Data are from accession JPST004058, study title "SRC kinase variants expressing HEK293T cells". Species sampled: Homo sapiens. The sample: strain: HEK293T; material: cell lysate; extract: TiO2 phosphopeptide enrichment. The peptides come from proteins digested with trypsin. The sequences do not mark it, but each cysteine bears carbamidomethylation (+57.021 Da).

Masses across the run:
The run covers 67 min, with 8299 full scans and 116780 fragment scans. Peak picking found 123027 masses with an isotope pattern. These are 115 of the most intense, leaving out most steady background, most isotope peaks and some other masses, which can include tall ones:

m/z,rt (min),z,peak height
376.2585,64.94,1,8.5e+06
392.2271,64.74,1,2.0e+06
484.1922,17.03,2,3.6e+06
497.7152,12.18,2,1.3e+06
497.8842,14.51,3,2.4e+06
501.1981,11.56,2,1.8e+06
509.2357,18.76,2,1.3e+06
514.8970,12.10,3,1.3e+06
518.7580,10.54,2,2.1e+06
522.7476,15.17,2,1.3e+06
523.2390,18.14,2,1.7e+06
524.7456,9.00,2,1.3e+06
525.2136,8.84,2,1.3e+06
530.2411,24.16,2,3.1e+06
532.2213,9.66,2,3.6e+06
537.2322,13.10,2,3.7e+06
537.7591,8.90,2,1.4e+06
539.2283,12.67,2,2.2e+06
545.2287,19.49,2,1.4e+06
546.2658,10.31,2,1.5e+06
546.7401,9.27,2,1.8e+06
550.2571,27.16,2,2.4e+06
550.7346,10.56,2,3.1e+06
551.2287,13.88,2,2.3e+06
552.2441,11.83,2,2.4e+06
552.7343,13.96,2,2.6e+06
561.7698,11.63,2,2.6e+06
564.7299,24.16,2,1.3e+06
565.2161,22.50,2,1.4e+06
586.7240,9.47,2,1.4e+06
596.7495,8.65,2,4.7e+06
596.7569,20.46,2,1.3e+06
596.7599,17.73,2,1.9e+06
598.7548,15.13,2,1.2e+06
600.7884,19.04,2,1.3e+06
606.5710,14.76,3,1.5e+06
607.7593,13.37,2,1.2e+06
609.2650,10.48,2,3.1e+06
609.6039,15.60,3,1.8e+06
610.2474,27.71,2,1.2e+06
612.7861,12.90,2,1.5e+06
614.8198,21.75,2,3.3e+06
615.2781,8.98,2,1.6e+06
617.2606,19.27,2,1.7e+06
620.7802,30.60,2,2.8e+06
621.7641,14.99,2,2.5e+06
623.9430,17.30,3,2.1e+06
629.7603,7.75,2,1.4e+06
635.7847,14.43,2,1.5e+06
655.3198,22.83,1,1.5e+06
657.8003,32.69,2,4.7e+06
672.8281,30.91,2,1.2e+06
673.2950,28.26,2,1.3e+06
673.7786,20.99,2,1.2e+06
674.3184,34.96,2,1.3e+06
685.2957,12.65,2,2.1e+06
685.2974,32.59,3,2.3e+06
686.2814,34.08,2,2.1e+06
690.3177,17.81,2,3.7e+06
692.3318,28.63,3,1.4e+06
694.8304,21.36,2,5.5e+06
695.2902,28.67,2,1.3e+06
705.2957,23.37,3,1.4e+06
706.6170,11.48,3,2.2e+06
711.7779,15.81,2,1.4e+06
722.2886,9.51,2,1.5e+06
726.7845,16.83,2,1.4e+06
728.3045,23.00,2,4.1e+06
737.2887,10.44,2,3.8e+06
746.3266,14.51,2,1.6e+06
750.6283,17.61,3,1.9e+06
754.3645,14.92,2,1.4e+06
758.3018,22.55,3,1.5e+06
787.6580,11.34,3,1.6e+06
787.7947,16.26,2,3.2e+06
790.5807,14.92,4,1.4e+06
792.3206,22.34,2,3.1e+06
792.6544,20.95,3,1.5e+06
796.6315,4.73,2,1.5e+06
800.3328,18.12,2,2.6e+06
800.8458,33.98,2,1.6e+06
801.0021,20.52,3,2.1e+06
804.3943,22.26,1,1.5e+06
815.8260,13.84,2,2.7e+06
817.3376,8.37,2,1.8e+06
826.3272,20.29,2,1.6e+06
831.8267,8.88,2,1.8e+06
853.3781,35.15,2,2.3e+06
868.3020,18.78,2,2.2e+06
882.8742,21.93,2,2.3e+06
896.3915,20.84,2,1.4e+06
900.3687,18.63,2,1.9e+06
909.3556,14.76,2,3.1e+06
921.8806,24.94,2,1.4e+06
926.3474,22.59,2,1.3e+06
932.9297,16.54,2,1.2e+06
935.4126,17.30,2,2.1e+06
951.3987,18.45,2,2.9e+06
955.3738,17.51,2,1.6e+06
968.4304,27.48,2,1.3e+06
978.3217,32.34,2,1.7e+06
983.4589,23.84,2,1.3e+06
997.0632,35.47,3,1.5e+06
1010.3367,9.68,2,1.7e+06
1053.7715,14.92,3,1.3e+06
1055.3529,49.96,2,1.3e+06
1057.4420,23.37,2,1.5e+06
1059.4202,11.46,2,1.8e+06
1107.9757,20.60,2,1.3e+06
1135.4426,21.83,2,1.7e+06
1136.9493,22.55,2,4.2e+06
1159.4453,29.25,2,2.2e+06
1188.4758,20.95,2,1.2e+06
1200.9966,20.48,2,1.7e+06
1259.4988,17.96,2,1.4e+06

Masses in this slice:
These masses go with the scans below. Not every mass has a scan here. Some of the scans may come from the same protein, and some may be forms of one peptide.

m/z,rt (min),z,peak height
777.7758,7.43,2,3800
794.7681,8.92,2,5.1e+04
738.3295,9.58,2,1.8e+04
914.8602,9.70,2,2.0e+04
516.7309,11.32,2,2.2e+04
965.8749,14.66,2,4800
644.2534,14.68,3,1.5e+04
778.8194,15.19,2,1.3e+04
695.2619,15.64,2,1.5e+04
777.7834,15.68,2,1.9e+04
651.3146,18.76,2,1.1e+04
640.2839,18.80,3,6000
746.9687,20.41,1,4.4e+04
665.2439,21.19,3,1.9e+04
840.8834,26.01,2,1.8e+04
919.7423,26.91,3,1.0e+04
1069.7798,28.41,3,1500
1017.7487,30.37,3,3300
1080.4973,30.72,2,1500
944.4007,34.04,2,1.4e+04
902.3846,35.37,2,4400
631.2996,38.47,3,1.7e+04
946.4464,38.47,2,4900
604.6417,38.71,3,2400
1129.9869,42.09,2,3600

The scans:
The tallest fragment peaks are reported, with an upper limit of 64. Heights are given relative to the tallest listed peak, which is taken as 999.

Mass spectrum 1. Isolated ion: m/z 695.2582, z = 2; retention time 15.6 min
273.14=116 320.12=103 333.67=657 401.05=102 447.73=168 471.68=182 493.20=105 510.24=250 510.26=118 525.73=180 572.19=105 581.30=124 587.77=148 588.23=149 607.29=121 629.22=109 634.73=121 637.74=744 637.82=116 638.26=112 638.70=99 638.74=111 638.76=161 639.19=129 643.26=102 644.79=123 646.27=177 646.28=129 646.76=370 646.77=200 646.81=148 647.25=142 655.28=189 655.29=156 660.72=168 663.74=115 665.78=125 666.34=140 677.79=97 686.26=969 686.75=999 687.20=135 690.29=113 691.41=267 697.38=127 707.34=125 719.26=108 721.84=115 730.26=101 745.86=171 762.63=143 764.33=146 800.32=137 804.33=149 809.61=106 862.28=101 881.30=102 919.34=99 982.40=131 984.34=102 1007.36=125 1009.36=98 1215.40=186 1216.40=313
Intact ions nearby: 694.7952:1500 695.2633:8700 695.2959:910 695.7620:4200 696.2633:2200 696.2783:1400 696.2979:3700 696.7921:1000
Interpreted peaks: 510.24: y4 | 666.34: y5 +R | 333.67: y5++ | 637.74: y9++ | 1215.40: b9 | 493.20: y4-NH3 | 764.33: y6-NH3 | 1007.36: y7-NH3 | 629.22: y9-NH3++ | 862.28: b6-H2O | 646.27: p-H3PO4++ | 686.26: p-H2O++ | 686.75: p-NH3++ | 572.19: int Y(+79.97)DRG | 646.77: p-H3PO4++ isotope
Call: DSYY(+79.97)DRGYDR [leaning, 75%] or DSY(+79.97)YDRGYDR [doubtful, 10%]
Protein: Transformer-2 protein homolog alpha (TRA2A, Q13595)

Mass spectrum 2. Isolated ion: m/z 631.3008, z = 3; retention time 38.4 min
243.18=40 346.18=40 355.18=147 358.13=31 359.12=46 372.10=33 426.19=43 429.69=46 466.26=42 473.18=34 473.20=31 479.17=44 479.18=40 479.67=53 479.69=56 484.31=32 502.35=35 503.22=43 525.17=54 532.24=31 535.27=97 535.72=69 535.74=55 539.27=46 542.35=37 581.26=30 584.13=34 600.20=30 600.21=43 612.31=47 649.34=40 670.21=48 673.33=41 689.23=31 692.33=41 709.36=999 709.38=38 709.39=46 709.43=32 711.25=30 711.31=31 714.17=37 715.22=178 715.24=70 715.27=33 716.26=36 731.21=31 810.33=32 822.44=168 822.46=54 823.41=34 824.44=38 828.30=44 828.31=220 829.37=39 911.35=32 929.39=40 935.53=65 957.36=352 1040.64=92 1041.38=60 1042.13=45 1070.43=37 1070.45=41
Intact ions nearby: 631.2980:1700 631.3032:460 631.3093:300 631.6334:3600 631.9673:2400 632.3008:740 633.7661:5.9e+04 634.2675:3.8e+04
Interpreted peaks: 612.31: y5 | 709.36: y6 +P | 355.18: y6++ | 822.44: y7 +L | 935.53: y8 +L | 600.20: b5 | 715.24: b6 +D | 828.31: b7 +I | 957.36: b8 +E | 1070.45: b9 +L | 692.33: y6-NH3 | 346.18: y6-H2O++ | 359.12: int GADD | 372.10: int Y(+79.97)GA
Call: IY(+79.97)GADDIELLPEAQHK [fairly confident, 90%]
Protein: C-1-tetrahydrofolate synthase, cytoplasmic (MTHFD1, P11586)

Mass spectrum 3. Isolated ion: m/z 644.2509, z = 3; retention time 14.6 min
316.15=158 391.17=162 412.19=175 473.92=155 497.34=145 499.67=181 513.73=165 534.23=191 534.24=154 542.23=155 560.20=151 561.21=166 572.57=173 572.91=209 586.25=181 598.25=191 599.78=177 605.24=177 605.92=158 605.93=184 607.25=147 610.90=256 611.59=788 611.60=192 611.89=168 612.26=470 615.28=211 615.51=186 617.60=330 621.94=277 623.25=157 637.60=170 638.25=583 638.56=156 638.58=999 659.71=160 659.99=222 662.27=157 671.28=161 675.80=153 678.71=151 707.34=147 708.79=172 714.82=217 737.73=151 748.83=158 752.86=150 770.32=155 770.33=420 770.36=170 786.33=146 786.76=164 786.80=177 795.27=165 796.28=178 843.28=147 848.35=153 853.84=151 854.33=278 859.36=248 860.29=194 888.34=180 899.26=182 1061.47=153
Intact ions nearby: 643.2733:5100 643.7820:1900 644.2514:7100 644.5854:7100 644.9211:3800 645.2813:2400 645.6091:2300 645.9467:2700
Interpreted peaks: 586.25: y4 | 542.23: y8++ | 671.28: y10++ +EE | 770.33: y12++ +PT | 853.84: y13++ +S(+79.97) | 560.20: b9++ | 708.79: b12++ +EPA | 598.25: y9-NH3++ | 662.27: y10-H2O++ | 848.35: y14-H3PO4++ | 888.34: y14-H2O++ | 391.17: b4-H3PO4 | 611.59: p-H3PO4+++ | 638.25: p-H2O+++ | 638.58: p-NH3+++ | 854.33: y13++ isotope
Call: HSS(+79.97)PTEERDEPAY(+79.97)PR [fairly confident, 85%] or HS(+79.97)SPTEERDEPAY(+79.97)PR [doubtful, 10%]
Protein: Mitogen-activated protein kinase kinase kinase 4 (MAP3K4, Q9Y6R4)

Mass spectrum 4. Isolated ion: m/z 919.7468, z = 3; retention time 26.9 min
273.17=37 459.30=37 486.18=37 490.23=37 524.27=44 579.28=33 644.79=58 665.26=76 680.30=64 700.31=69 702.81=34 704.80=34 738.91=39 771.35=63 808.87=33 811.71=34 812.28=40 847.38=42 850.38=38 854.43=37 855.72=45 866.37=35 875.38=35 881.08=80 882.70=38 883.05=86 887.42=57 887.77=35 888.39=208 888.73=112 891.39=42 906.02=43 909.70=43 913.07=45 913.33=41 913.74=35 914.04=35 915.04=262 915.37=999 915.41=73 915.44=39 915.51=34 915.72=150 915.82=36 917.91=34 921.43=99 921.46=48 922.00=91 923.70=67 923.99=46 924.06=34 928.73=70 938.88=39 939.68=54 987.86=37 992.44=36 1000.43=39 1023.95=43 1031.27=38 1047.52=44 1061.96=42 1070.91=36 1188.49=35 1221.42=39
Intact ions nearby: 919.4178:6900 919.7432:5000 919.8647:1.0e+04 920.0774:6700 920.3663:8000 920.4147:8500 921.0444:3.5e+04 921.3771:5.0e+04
Interpreted peaks: nothing assigned
Call: no reliable match

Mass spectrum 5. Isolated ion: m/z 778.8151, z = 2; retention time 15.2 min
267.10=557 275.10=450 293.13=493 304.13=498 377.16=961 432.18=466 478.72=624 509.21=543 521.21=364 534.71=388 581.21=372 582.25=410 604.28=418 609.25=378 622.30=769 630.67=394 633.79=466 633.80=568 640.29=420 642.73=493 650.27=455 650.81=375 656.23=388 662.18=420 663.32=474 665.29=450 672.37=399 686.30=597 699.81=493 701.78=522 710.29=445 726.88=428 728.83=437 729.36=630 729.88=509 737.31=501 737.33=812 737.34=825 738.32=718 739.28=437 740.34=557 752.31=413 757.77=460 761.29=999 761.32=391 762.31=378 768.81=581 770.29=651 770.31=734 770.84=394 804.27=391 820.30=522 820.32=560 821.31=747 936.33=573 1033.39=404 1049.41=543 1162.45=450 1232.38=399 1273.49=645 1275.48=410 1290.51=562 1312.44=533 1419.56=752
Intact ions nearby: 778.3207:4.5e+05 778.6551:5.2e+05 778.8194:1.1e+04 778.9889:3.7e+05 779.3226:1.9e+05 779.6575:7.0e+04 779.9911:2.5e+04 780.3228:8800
Interpreted peaks: 820.30: y7 | 1162.45: y10 +NID | 1290.51: y11 +Q | 1419.56: y12 +E | 710.29: y12++ | 509.21: b4 | 622.30: b5 +I | 737.33: b6 +D | 534.71: b10++ | 656.23: b11++ +Y(+79.97) | 1273.49: y11-NH3 | 701.78: y12-NH3++ | 377.16: b3-H2O | 604.28: b5-H2O | 770.29: p-NH3++
Call: HEQNIDCGGGY(+79.97)VK [confident, 99%]
Protein: Calreticulin (CALR, P27797)

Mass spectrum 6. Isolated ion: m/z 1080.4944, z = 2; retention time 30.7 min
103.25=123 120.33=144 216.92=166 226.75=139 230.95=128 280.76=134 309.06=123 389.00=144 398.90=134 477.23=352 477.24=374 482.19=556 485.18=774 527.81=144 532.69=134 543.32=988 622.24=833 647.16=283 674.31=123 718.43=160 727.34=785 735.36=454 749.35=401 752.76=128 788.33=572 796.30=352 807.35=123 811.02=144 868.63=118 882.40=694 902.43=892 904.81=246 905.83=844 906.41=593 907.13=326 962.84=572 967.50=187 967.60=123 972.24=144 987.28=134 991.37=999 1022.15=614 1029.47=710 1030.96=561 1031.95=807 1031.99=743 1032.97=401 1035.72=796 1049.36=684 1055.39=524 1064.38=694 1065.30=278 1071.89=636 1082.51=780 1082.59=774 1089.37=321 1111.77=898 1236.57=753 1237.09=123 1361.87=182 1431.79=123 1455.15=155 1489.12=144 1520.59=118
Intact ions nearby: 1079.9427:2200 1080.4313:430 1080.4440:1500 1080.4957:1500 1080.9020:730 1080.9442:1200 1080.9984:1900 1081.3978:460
Interpreted peaks: nothing assigned
Call: not identified

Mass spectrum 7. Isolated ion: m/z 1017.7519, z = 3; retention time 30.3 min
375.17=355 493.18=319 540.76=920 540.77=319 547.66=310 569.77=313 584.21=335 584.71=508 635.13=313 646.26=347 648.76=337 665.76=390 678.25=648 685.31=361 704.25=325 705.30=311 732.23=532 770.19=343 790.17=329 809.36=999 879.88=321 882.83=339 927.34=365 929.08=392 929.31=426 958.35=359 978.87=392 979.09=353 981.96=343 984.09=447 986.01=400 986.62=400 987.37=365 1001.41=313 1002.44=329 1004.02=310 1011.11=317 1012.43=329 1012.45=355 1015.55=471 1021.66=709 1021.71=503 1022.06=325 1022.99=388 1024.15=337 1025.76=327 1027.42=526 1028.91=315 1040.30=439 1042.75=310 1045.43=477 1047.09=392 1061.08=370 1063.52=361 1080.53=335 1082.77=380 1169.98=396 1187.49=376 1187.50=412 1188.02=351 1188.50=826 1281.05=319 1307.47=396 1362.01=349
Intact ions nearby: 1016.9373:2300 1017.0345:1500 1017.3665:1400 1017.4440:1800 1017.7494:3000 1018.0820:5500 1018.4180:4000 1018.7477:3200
Interpreted peaks: 685.31: y5 | 1080.53: y9 | 540.76: y9++ | 1187.50: y22++ | 678.25: b6
Call: TCETGEPM(+15.99)EAESGDTSSEGPAQVY(+79.97)LPGR [tentative, 60%]
Protein: Glutamate-rich WD repeat-containing protein 1 (GRWD1, Q9BQ67), if the peptide is right

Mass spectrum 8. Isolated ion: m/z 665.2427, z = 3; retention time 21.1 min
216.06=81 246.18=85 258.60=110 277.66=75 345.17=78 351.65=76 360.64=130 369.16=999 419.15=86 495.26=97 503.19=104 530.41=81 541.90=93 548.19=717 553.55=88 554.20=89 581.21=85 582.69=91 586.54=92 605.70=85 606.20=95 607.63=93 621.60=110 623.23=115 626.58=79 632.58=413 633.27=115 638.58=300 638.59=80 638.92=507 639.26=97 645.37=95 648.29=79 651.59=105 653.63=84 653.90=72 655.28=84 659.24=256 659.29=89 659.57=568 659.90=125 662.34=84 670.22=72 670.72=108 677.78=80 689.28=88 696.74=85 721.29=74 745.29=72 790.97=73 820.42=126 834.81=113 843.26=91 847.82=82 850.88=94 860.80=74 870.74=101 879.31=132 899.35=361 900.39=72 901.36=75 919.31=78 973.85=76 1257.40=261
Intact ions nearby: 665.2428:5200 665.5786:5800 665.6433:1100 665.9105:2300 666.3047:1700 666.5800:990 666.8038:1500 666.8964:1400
Interpreted peaks: 369.16: y4++ | 548.19: y6++ +Y(+79.97)D | 605.70: y7++ +D | 670.22: y8++ +E | 655.28: b5 | 899.35: b7 +ED | 1257.40: b9 +Y(+79.97)D | 632.58: p-H3PO4+++ | 659.24: p-H2O+++ | 659.57: p-NH3+++ | 670.72: y8++ isotope
Call: GYDRYEDY(+79.97)DYRY(+79.97)R [tentative, 50%] or GYDRYEDY(+79.97)DY(+79.97)RYR [tentative, 40%]
Protein: Transformer-2 protein homolog alpha (TRA2A, Q13595)

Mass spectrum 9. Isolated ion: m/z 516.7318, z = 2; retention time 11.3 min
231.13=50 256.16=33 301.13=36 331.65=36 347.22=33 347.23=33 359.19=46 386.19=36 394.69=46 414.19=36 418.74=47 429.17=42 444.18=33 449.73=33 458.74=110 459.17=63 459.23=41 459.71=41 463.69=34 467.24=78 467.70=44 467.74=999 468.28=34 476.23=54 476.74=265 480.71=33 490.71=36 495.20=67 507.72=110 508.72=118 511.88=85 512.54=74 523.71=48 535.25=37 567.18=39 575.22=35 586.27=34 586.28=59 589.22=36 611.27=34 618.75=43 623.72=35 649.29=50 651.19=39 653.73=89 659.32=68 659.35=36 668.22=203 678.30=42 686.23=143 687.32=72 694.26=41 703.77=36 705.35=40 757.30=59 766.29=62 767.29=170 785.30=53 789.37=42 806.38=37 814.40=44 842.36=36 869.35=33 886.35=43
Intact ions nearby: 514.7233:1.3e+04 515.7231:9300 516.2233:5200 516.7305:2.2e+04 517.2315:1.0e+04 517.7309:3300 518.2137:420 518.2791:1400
Interpreted peaks: 347.23: y3 +VTK | 686.23: b6 | 785.30: b7 +V | 886.35: b8 +T | 231.13: y2-NH3 | 414.19: b4-H3PO4 | 668.22: b6-H2O | 687.32: b7-H3PO4 | 767.29: b7-H2O | 394.69: b8-H3PO4++ | 757.30: a7 | 467.74: p-H3PO4++ | 507.72: p-H2O++
Call: RGS(+79.97)MSSVTK [fairly confident, 85%] or RGSMS(+79.97)SVTK [doubtful, 10%]
Protein: Semaphorin-6A (SEMA6A, Q9H2E6)

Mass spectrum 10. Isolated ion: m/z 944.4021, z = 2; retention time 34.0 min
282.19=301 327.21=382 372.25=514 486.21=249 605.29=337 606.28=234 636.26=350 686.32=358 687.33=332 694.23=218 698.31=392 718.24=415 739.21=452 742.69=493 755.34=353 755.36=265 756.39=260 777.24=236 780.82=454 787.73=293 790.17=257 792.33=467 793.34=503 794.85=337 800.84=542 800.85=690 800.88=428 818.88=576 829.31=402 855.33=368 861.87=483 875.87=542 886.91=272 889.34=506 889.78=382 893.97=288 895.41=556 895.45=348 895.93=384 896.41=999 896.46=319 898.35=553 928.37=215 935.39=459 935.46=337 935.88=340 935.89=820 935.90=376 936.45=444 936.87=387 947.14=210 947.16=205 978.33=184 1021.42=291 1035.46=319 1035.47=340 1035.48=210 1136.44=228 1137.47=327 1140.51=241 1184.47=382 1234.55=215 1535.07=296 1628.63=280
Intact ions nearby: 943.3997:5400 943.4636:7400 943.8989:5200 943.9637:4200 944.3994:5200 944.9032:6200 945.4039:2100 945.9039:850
Interpreted peaks: 605.29: y5 | 1035.47: y9 | 875.87: y16++ | 486.21: b5 | 686.32: b7 +LS | 1021.42: b10 +S(+79.97)PA | 1136.44: b11 +D | 1184.47: y10-H2O | 636.26: y11-H2O++ | 794.85: y14-H2O++ | 755.34: b8-H3PO4 | 895.41: p-H3PO4++ | 935.39: p-H2O++ | 935.88: p-NH3++ | 935.89: p-H2O++ isotope
Call: HSGGFLSS(+79.97)PADFSQENK [leaning, 70%] or HSGGFLS(+79.97)SPADFSQENK [doubtful, 20%]
Protein: Lysine-specific demethylase 3B (KDM3B, Q7LBC6)

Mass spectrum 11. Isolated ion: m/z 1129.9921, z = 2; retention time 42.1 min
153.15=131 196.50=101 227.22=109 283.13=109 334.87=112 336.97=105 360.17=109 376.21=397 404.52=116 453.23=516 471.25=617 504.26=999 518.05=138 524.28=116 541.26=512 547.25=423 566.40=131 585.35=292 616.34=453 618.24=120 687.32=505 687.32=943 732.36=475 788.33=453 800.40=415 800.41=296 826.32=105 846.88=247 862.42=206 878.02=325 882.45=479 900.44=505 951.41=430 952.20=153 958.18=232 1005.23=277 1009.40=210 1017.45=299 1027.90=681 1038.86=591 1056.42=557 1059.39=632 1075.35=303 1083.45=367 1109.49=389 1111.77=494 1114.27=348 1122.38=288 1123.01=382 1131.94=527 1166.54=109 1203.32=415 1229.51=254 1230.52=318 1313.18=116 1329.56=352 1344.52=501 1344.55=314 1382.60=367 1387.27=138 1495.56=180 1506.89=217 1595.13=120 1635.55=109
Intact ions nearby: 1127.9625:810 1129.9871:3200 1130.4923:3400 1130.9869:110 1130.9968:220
Interpreted peaks: 616.34: y5 | 1017.45: y8 +SAY(+79.97) | 1229.51: y10 +PD | 1344.55: y11 +D | 951.41: y16++ | 471.25: b4 | 687.32: b6 +SE | 800.40: b7 +L | 1329.56: b12 | 453.23: b4-H2O | 1109.49: b10-H2O | 1382.60: b13-H2O
Call: ELDLSELDDPDSAY(+79.97)LQEAR [confident, 98%]
Protein: Death domain-associated protein 6 (DAXX, Q9UER7)

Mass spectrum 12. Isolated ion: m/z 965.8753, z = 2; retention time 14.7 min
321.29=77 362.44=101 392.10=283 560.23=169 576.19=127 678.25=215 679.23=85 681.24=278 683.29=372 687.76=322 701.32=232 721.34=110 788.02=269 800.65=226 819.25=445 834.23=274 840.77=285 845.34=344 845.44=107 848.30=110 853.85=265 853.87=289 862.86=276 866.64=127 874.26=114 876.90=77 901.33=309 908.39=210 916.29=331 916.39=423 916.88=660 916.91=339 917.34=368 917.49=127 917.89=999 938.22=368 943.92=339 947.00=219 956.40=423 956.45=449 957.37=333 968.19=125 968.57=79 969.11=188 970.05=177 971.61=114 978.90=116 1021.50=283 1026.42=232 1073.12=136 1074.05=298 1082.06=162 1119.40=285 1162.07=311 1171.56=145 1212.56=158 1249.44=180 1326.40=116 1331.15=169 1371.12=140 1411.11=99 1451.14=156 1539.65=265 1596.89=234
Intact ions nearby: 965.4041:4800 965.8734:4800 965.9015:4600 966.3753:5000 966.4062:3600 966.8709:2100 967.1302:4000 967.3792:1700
Interpreted peaks: 683.29: y5 | 1539.65: y12 | 392.10: b3 +HSS(+79.97) | 1119.40: b9 | 916.88: p-H3PO4++ | 957.37: p-NH3++
Call: HSS(+79.97)PTEERDEPAY(+79.97)PR [tentative, 45%] or HS(+79.97)SPTEERDEPAY(+79.97)PR [doubtful, 15%]
Protein: Mitogen-activated protein kinase kinase kinase 4 (MAP3K4, Q9Y6R4), if the peptide is right

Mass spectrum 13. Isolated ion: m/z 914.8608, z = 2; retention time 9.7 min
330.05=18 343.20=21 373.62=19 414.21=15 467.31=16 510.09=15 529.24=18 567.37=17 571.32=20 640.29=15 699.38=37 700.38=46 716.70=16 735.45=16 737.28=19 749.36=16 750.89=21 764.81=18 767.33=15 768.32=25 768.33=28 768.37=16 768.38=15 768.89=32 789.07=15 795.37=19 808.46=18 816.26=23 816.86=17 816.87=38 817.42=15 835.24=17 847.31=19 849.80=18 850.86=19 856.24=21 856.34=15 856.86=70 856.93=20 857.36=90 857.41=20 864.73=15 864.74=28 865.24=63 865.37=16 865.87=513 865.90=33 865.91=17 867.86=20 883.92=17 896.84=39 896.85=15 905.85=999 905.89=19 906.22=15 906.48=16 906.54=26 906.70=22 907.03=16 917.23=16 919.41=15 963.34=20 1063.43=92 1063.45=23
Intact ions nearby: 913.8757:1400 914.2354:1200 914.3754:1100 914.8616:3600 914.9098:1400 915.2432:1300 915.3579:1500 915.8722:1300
Interpreted peaks: nothing assigned
Call: unassigned

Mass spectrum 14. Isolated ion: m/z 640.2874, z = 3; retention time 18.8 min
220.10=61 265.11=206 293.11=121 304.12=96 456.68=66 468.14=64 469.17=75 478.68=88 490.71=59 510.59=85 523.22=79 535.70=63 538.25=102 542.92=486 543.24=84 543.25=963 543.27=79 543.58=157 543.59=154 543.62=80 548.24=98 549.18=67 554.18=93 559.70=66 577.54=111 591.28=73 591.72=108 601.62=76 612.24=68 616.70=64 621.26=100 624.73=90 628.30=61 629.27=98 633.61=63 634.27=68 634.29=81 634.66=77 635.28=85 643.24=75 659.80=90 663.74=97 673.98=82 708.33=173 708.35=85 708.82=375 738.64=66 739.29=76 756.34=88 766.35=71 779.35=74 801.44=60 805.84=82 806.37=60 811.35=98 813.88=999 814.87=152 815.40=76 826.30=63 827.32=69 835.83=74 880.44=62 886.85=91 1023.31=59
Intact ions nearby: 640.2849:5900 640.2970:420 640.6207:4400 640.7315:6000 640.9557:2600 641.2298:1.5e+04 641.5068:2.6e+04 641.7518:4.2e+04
Interpreted peaks: 801.44: y7 | 591.28: y9++ +Y(+79.97)H | 659.80: y10++ +H | 708.33: y11++ +P | 813.88: y13++ +PN | 559.70: b8++ | 756.34: y12-H2O++ | 265.11: a2 | 634.29: p-H2O+++ | 826.30: int PNPHY(+79.97)H
Call: YEPNPHY(+79.97)HENAVIQK [fairly confident, 90%]
Protein: Sentrin-specific protease 6 (SENP6, Q9GZR1)

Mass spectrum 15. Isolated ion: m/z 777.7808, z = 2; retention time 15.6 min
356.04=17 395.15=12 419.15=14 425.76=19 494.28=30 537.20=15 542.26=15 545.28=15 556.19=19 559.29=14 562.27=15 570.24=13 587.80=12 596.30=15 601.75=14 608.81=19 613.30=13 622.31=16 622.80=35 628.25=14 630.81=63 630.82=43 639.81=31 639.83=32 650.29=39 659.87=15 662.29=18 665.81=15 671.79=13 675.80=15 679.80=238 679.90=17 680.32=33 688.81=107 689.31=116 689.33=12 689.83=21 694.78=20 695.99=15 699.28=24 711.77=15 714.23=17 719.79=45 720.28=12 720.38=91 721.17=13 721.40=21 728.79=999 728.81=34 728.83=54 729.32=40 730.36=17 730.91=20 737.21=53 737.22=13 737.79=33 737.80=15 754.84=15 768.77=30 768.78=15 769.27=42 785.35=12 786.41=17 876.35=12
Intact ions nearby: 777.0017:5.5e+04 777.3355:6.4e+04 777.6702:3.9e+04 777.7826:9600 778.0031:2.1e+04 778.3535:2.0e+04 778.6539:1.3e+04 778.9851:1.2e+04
Interpreted peaks: nothing assigned
Call: no confident match

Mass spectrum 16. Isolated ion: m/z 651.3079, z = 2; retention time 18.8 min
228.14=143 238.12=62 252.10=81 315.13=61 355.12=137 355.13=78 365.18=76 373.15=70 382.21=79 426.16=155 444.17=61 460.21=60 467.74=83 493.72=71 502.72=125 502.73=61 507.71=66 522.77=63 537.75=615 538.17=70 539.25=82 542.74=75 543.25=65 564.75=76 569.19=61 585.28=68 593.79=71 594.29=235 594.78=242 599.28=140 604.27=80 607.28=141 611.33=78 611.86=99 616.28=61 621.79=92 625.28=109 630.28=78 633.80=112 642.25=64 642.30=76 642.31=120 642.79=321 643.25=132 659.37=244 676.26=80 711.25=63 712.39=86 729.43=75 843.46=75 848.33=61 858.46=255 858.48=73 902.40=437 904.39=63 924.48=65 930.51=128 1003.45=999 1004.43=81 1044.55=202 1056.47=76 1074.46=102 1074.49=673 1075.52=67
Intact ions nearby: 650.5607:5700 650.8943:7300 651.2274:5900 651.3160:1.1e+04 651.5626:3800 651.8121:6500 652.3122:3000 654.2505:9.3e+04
Interpreted peaks: 659.37: y5 | 902.40: y6 +Y(+79.97) | 1003.45: y7 +T | 1074.49: y8 +A | 537.75: y8++ | 594.29: y9++ +L | 228.14: b2 +NL | 643.25: b5 +ATY(+79.97) | 1056.47: y8-H2O | 585.28: y9-H2O++ | 382.21: b4-H2O | 642.31: p-H2O++ | 642.79: p-NH3++
Call: NLATY(+79.97)CRPVK [confident, 99%]
Protein: Ataxin-7-like protein 2 (ATXN7L2, Q5T6C5)

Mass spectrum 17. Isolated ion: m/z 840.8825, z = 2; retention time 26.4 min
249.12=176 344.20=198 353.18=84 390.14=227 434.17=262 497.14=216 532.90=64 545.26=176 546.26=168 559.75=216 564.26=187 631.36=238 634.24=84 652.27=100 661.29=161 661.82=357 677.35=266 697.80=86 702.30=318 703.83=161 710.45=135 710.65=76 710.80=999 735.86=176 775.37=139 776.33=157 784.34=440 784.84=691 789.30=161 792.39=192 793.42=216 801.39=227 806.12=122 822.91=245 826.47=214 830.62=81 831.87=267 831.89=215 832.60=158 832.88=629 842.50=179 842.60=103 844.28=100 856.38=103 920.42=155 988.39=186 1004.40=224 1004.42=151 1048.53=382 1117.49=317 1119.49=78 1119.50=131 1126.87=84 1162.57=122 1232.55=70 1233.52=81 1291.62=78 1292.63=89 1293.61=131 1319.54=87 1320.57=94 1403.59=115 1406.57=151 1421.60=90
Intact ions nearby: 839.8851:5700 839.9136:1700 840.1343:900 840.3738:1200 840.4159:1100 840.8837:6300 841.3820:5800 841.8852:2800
Interpreted peaks: 390.14: y2 +Y(+79.97)K | 1004.40: y7 | 1117.49: y8 +L | 1319.54: y10 +SD | 710.80: y11++ +T | 784.34: y12++ +F | 564.26: b5 | 677.35: b6 +L | 920.42: b8 +QD | 1048.53: b9 +K | 1162.57: b10 +N | 1291.62: b11 +E | 344.20: b3-H2O | 546.26: b5-H2O | 831.87: p-H2O++ | 784.84: y12++ isotope | 1292.63: b11 isotope
Call: LFTSDLQDKNEY(+79.97)K [confident, 99%]
Protein: Nucleoporin Nup37 (NUP37, Q8NFH4)

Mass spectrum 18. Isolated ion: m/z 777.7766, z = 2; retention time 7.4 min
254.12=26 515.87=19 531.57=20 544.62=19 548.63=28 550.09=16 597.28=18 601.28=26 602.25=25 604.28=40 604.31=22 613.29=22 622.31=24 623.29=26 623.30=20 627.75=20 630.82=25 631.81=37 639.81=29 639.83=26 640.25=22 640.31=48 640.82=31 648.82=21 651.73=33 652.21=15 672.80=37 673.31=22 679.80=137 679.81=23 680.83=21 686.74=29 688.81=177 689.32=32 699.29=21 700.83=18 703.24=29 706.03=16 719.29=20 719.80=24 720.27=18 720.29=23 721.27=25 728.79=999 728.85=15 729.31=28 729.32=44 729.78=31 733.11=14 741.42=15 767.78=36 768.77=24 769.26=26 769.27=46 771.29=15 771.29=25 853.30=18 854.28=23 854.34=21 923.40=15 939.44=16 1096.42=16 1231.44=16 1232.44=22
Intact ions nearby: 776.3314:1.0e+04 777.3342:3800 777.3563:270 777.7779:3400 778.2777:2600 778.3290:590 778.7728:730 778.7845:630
Interpreted peaks: 604.28: y5 | 771.29: y6 +S(+79.97) | 1231.44: y9 +RS(+79.97)H | 673.31: y6-H3PO4 | 853.30: b6-H3PO4 | 728.79: p-H3PO4++ | 768.77: p-H2O++ | 769.26: p-NH3++ | 1232.44: y9 isotope
Call: RS(+79.97)RS(+79.97)HS(+79.97)PMSNR [doubtful, 35%]
Protein: Transformer-2 protein homolog alpha (TRA2A, Q13595), if the peptide is right

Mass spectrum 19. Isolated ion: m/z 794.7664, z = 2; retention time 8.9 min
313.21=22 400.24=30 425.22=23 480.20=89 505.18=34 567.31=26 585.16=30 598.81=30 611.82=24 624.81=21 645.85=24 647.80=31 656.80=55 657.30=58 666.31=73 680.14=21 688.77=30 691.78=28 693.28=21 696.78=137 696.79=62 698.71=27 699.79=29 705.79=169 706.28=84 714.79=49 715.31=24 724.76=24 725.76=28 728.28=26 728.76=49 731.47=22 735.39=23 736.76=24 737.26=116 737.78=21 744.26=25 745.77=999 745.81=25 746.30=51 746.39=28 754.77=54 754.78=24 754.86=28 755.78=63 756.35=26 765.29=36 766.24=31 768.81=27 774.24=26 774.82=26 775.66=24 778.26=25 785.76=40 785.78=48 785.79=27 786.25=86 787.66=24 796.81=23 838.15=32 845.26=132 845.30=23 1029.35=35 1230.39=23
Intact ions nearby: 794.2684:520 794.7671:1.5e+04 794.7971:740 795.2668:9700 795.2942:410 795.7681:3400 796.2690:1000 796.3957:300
Interpreted peaks: nothing assigned
Call: unknown

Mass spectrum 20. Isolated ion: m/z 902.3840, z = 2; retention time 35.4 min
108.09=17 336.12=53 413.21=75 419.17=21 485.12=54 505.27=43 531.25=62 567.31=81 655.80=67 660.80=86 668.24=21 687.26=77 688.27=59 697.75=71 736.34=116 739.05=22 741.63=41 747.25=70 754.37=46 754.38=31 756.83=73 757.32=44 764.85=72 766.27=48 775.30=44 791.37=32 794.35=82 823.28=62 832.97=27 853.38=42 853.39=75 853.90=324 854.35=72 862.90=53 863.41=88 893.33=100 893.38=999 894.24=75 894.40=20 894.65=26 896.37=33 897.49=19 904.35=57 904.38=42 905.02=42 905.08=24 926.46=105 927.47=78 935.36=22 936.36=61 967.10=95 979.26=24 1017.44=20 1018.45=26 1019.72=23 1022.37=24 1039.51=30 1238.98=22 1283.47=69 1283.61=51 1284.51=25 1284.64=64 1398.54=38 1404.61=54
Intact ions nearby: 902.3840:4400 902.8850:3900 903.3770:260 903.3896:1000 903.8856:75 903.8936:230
Interpreted peaks: 754.38: y7 | 1039.51: y10 +GLD | 1283.61: y12 +PF | 794.35: y14++ +HS(+79.97) | 935.36: b8 | 1284.51: b11 +DSF | 1398.54: b12 +N | 336.12: b3-H2O | 747.25: b6-H2O | 853.39: p-H3PO4++ | 893.38: p-H2O++
Call: ESHS(+79.97)PFGLDSFNSTAK [leaning, 80%] or ES(+79.97)HSPFGLDSFNSTAK [doubtful, 10%]
Protein: Lysine-specific demethylase 3B (KDM3B, Q7LBC6)

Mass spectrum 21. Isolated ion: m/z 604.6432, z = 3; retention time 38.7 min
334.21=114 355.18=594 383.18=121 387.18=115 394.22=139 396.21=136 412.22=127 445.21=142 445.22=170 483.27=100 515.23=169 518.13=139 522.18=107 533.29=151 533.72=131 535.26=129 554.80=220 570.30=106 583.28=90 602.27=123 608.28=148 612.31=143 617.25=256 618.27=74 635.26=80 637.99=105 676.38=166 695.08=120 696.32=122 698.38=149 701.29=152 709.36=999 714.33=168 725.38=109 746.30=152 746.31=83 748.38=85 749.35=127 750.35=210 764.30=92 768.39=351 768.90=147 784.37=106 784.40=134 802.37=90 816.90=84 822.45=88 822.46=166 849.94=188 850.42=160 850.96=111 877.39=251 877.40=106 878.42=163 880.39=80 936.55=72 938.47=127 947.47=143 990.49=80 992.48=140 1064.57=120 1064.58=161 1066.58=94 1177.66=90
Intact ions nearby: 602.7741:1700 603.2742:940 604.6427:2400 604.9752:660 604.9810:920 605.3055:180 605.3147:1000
Compared with scan 2, this peptide measures about 79.97 Da lighter. Shared peaks include scan 2's y5, y6, y6++ and y7. Moved by the same mass: scan 2's b6 to 635.26, b8 to 877.40, b9 to 990.49.
Interpreted peaks: 483.27: y4 | 612.31: y5 +E | 709.36: y6 +P | 355.18: y6++ | 822.45: y7 +L | 1064.58: y9 +EL | 1177.66: y10 +I | 768.39: y14++ | 635.26: b6 | 877.40: b8 +IE | 990.49: b9 +L | 394.22: y3-H2O | 617.25: b6-H2O
Call: IYGADDIELLPEAQHK [confident, 99%]
Protein: C-1-tetrahydrofolate synthase, cytoplasmic (MTHFD1, P11586)

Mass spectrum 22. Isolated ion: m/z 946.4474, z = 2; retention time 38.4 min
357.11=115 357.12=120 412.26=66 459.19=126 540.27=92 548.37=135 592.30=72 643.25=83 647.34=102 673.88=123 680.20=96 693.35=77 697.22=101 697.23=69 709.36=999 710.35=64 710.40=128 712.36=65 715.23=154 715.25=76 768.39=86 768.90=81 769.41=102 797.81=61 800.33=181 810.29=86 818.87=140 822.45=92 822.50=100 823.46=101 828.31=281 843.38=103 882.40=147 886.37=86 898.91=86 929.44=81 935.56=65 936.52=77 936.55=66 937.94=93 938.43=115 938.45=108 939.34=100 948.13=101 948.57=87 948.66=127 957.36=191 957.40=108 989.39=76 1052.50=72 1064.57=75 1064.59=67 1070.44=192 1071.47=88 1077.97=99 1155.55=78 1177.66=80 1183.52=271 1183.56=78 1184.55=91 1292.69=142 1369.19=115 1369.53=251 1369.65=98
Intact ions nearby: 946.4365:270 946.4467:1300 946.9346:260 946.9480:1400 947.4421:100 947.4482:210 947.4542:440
Same neutral mass as scan 2, at another charge and at about the same time. The peaks in common include that scan's b6, b7, b8, b9, y6 and y7.
Interpreted peaks: 709.36: y6 | 822.45: y7 +L | 1064.57: y9 +EL | 1177.66: y10 +I | 1292.69: y11 +D | 768.39: y14++ +GAD | 357.12: b2 +IY(+79.97) | 715.23: b6 | 828.31: b7 +I | 957.36: b8 +E | 1070.44: b9 +L | 1183.52: b10 +L | 697.22: b6-H2O | 810.29: b7-H2O | 939.34: b8-H2O | 800.33: a7 | 937.94: p-NH3++
Call: IY(+79.97)GADDIELLPEAQHK [fairly confident, 90%]
Protein: C-1-tetrahydrofolate synthase, cytoplasmic (MTHFD1, P11586)

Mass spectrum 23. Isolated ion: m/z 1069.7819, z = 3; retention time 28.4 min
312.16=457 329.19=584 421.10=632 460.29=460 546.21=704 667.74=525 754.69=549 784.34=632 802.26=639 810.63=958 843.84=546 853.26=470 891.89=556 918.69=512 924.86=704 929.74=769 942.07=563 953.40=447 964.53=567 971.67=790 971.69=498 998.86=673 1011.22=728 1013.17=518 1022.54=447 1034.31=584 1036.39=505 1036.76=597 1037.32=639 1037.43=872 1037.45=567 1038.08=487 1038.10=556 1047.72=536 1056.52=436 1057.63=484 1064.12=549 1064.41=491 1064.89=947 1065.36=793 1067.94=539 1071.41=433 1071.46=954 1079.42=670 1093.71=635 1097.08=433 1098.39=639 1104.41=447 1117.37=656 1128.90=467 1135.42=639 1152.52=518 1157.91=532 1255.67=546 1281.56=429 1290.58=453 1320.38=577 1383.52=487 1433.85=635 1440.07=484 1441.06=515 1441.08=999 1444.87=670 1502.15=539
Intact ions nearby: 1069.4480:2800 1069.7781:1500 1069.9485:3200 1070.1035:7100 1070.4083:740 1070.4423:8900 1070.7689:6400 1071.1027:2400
Interpreted peaks: 329.19: y3 +PGR | 1064.41: b20++ | 1383.52: b25++ | 1440.07: b26++ +L | 312.16: y3-NH3 | 891.89: y17-H2O++ | 1104.41: b21-NH3++ | 1064.12: p-NH3+++
Call: RTCETGEPM(+15.99)EAESGDTSSEGPAQVY(+79.97)LPGR [tentative, 55%]
Protein: Glutamate-rich WD repeat-containing protein 1 (GRWD1, Q9BQ67), if the peptide is right

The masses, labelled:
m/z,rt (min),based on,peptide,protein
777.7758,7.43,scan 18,RS(+79.97)RS(+79.97)HS(+79.97)PMSNR (only a guess),"TRA2A, if the peptide is right"
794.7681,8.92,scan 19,unassigned,-
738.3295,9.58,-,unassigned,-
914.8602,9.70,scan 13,unassigned,-
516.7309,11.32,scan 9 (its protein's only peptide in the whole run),RGS(+79.97)MSSVTK (site uncertain),SEMA6A (rests on one peptide)
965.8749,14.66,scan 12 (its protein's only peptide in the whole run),HSS(+79.97)PTEERDEPAY(+79.97)PR (only a guess),"MAP3K4, if the peptide is right (rests on one peptide)"
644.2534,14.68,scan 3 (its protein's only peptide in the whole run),HSS(+79.97)PTEERDEPAY(+79.97)PR (site uncertain),MAP3K4 (rests on one peptide)
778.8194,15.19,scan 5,HEQNIDCGGGY(+79.97)VK,CALR
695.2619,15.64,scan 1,DSYY(+79.97)DRGYDR (site uncertain),TRA2A
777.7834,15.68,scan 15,unassigned,-
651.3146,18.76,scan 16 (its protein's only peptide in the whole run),NLATY(+79.97)CRPVK,ATXN7L2 (rests on one peptide)
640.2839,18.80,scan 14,YEPNPHY(+79.97)HENAVIQK,SENP6
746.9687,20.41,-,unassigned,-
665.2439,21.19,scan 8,GYDRYEDY(+79.97)DYRY(+79.97)R (site uncertain),TRA2A
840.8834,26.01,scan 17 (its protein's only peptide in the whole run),LFTSDLQDKNEY(+79.97)K,NUP37 (rests on one peptide)
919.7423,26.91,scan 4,unassigned,-
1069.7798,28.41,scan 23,RTCETGEPM(+15.99)EAESGDTSSEGPAQVY(+79.97)LPGR (uncertain),"GRWD1, if the peptide is right"
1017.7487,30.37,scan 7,TCETGEPM(+15.99)EAESGDTSSEGPAQVY(+79.97)LPGR (uncertain),"GRWD1, if the peptide is right"
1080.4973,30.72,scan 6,unassigned,-
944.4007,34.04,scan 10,HSGGFLSS(+79.97)PADFSQENK (site uncertain),KDM3B
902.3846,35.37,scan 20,ESHS(+79.97)PFGLDSFNSTAK (site uncertain),KDM3B
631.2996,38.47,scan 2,IY(+79.97)GADDIELLPEAQHK,MTHFD1
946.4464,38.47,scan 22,IY(+79.97)GADDIELLPEAQHK,MTHFD1
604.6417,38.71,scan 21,IYGADDIELLPEAQHK,MTHFD1
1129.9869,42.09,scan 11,ELDLSELDDPDSAY(+79.97)LQEAR,DAXX

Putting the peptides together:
- Scans 1 and 8: 2 peptides of Transformer-2 protein homolog alpha (TRA2A, Q13595). These scans cover residues 235-257 of its 282 residues. Scan 18 may belong here too.
- Scans 10 and 20: 2 peptides of Lysine-specific demethylase 3B (KDM3B, Q7LBC6). These scans cover residues 772-788 and 1250-1265 of its 1761 residues.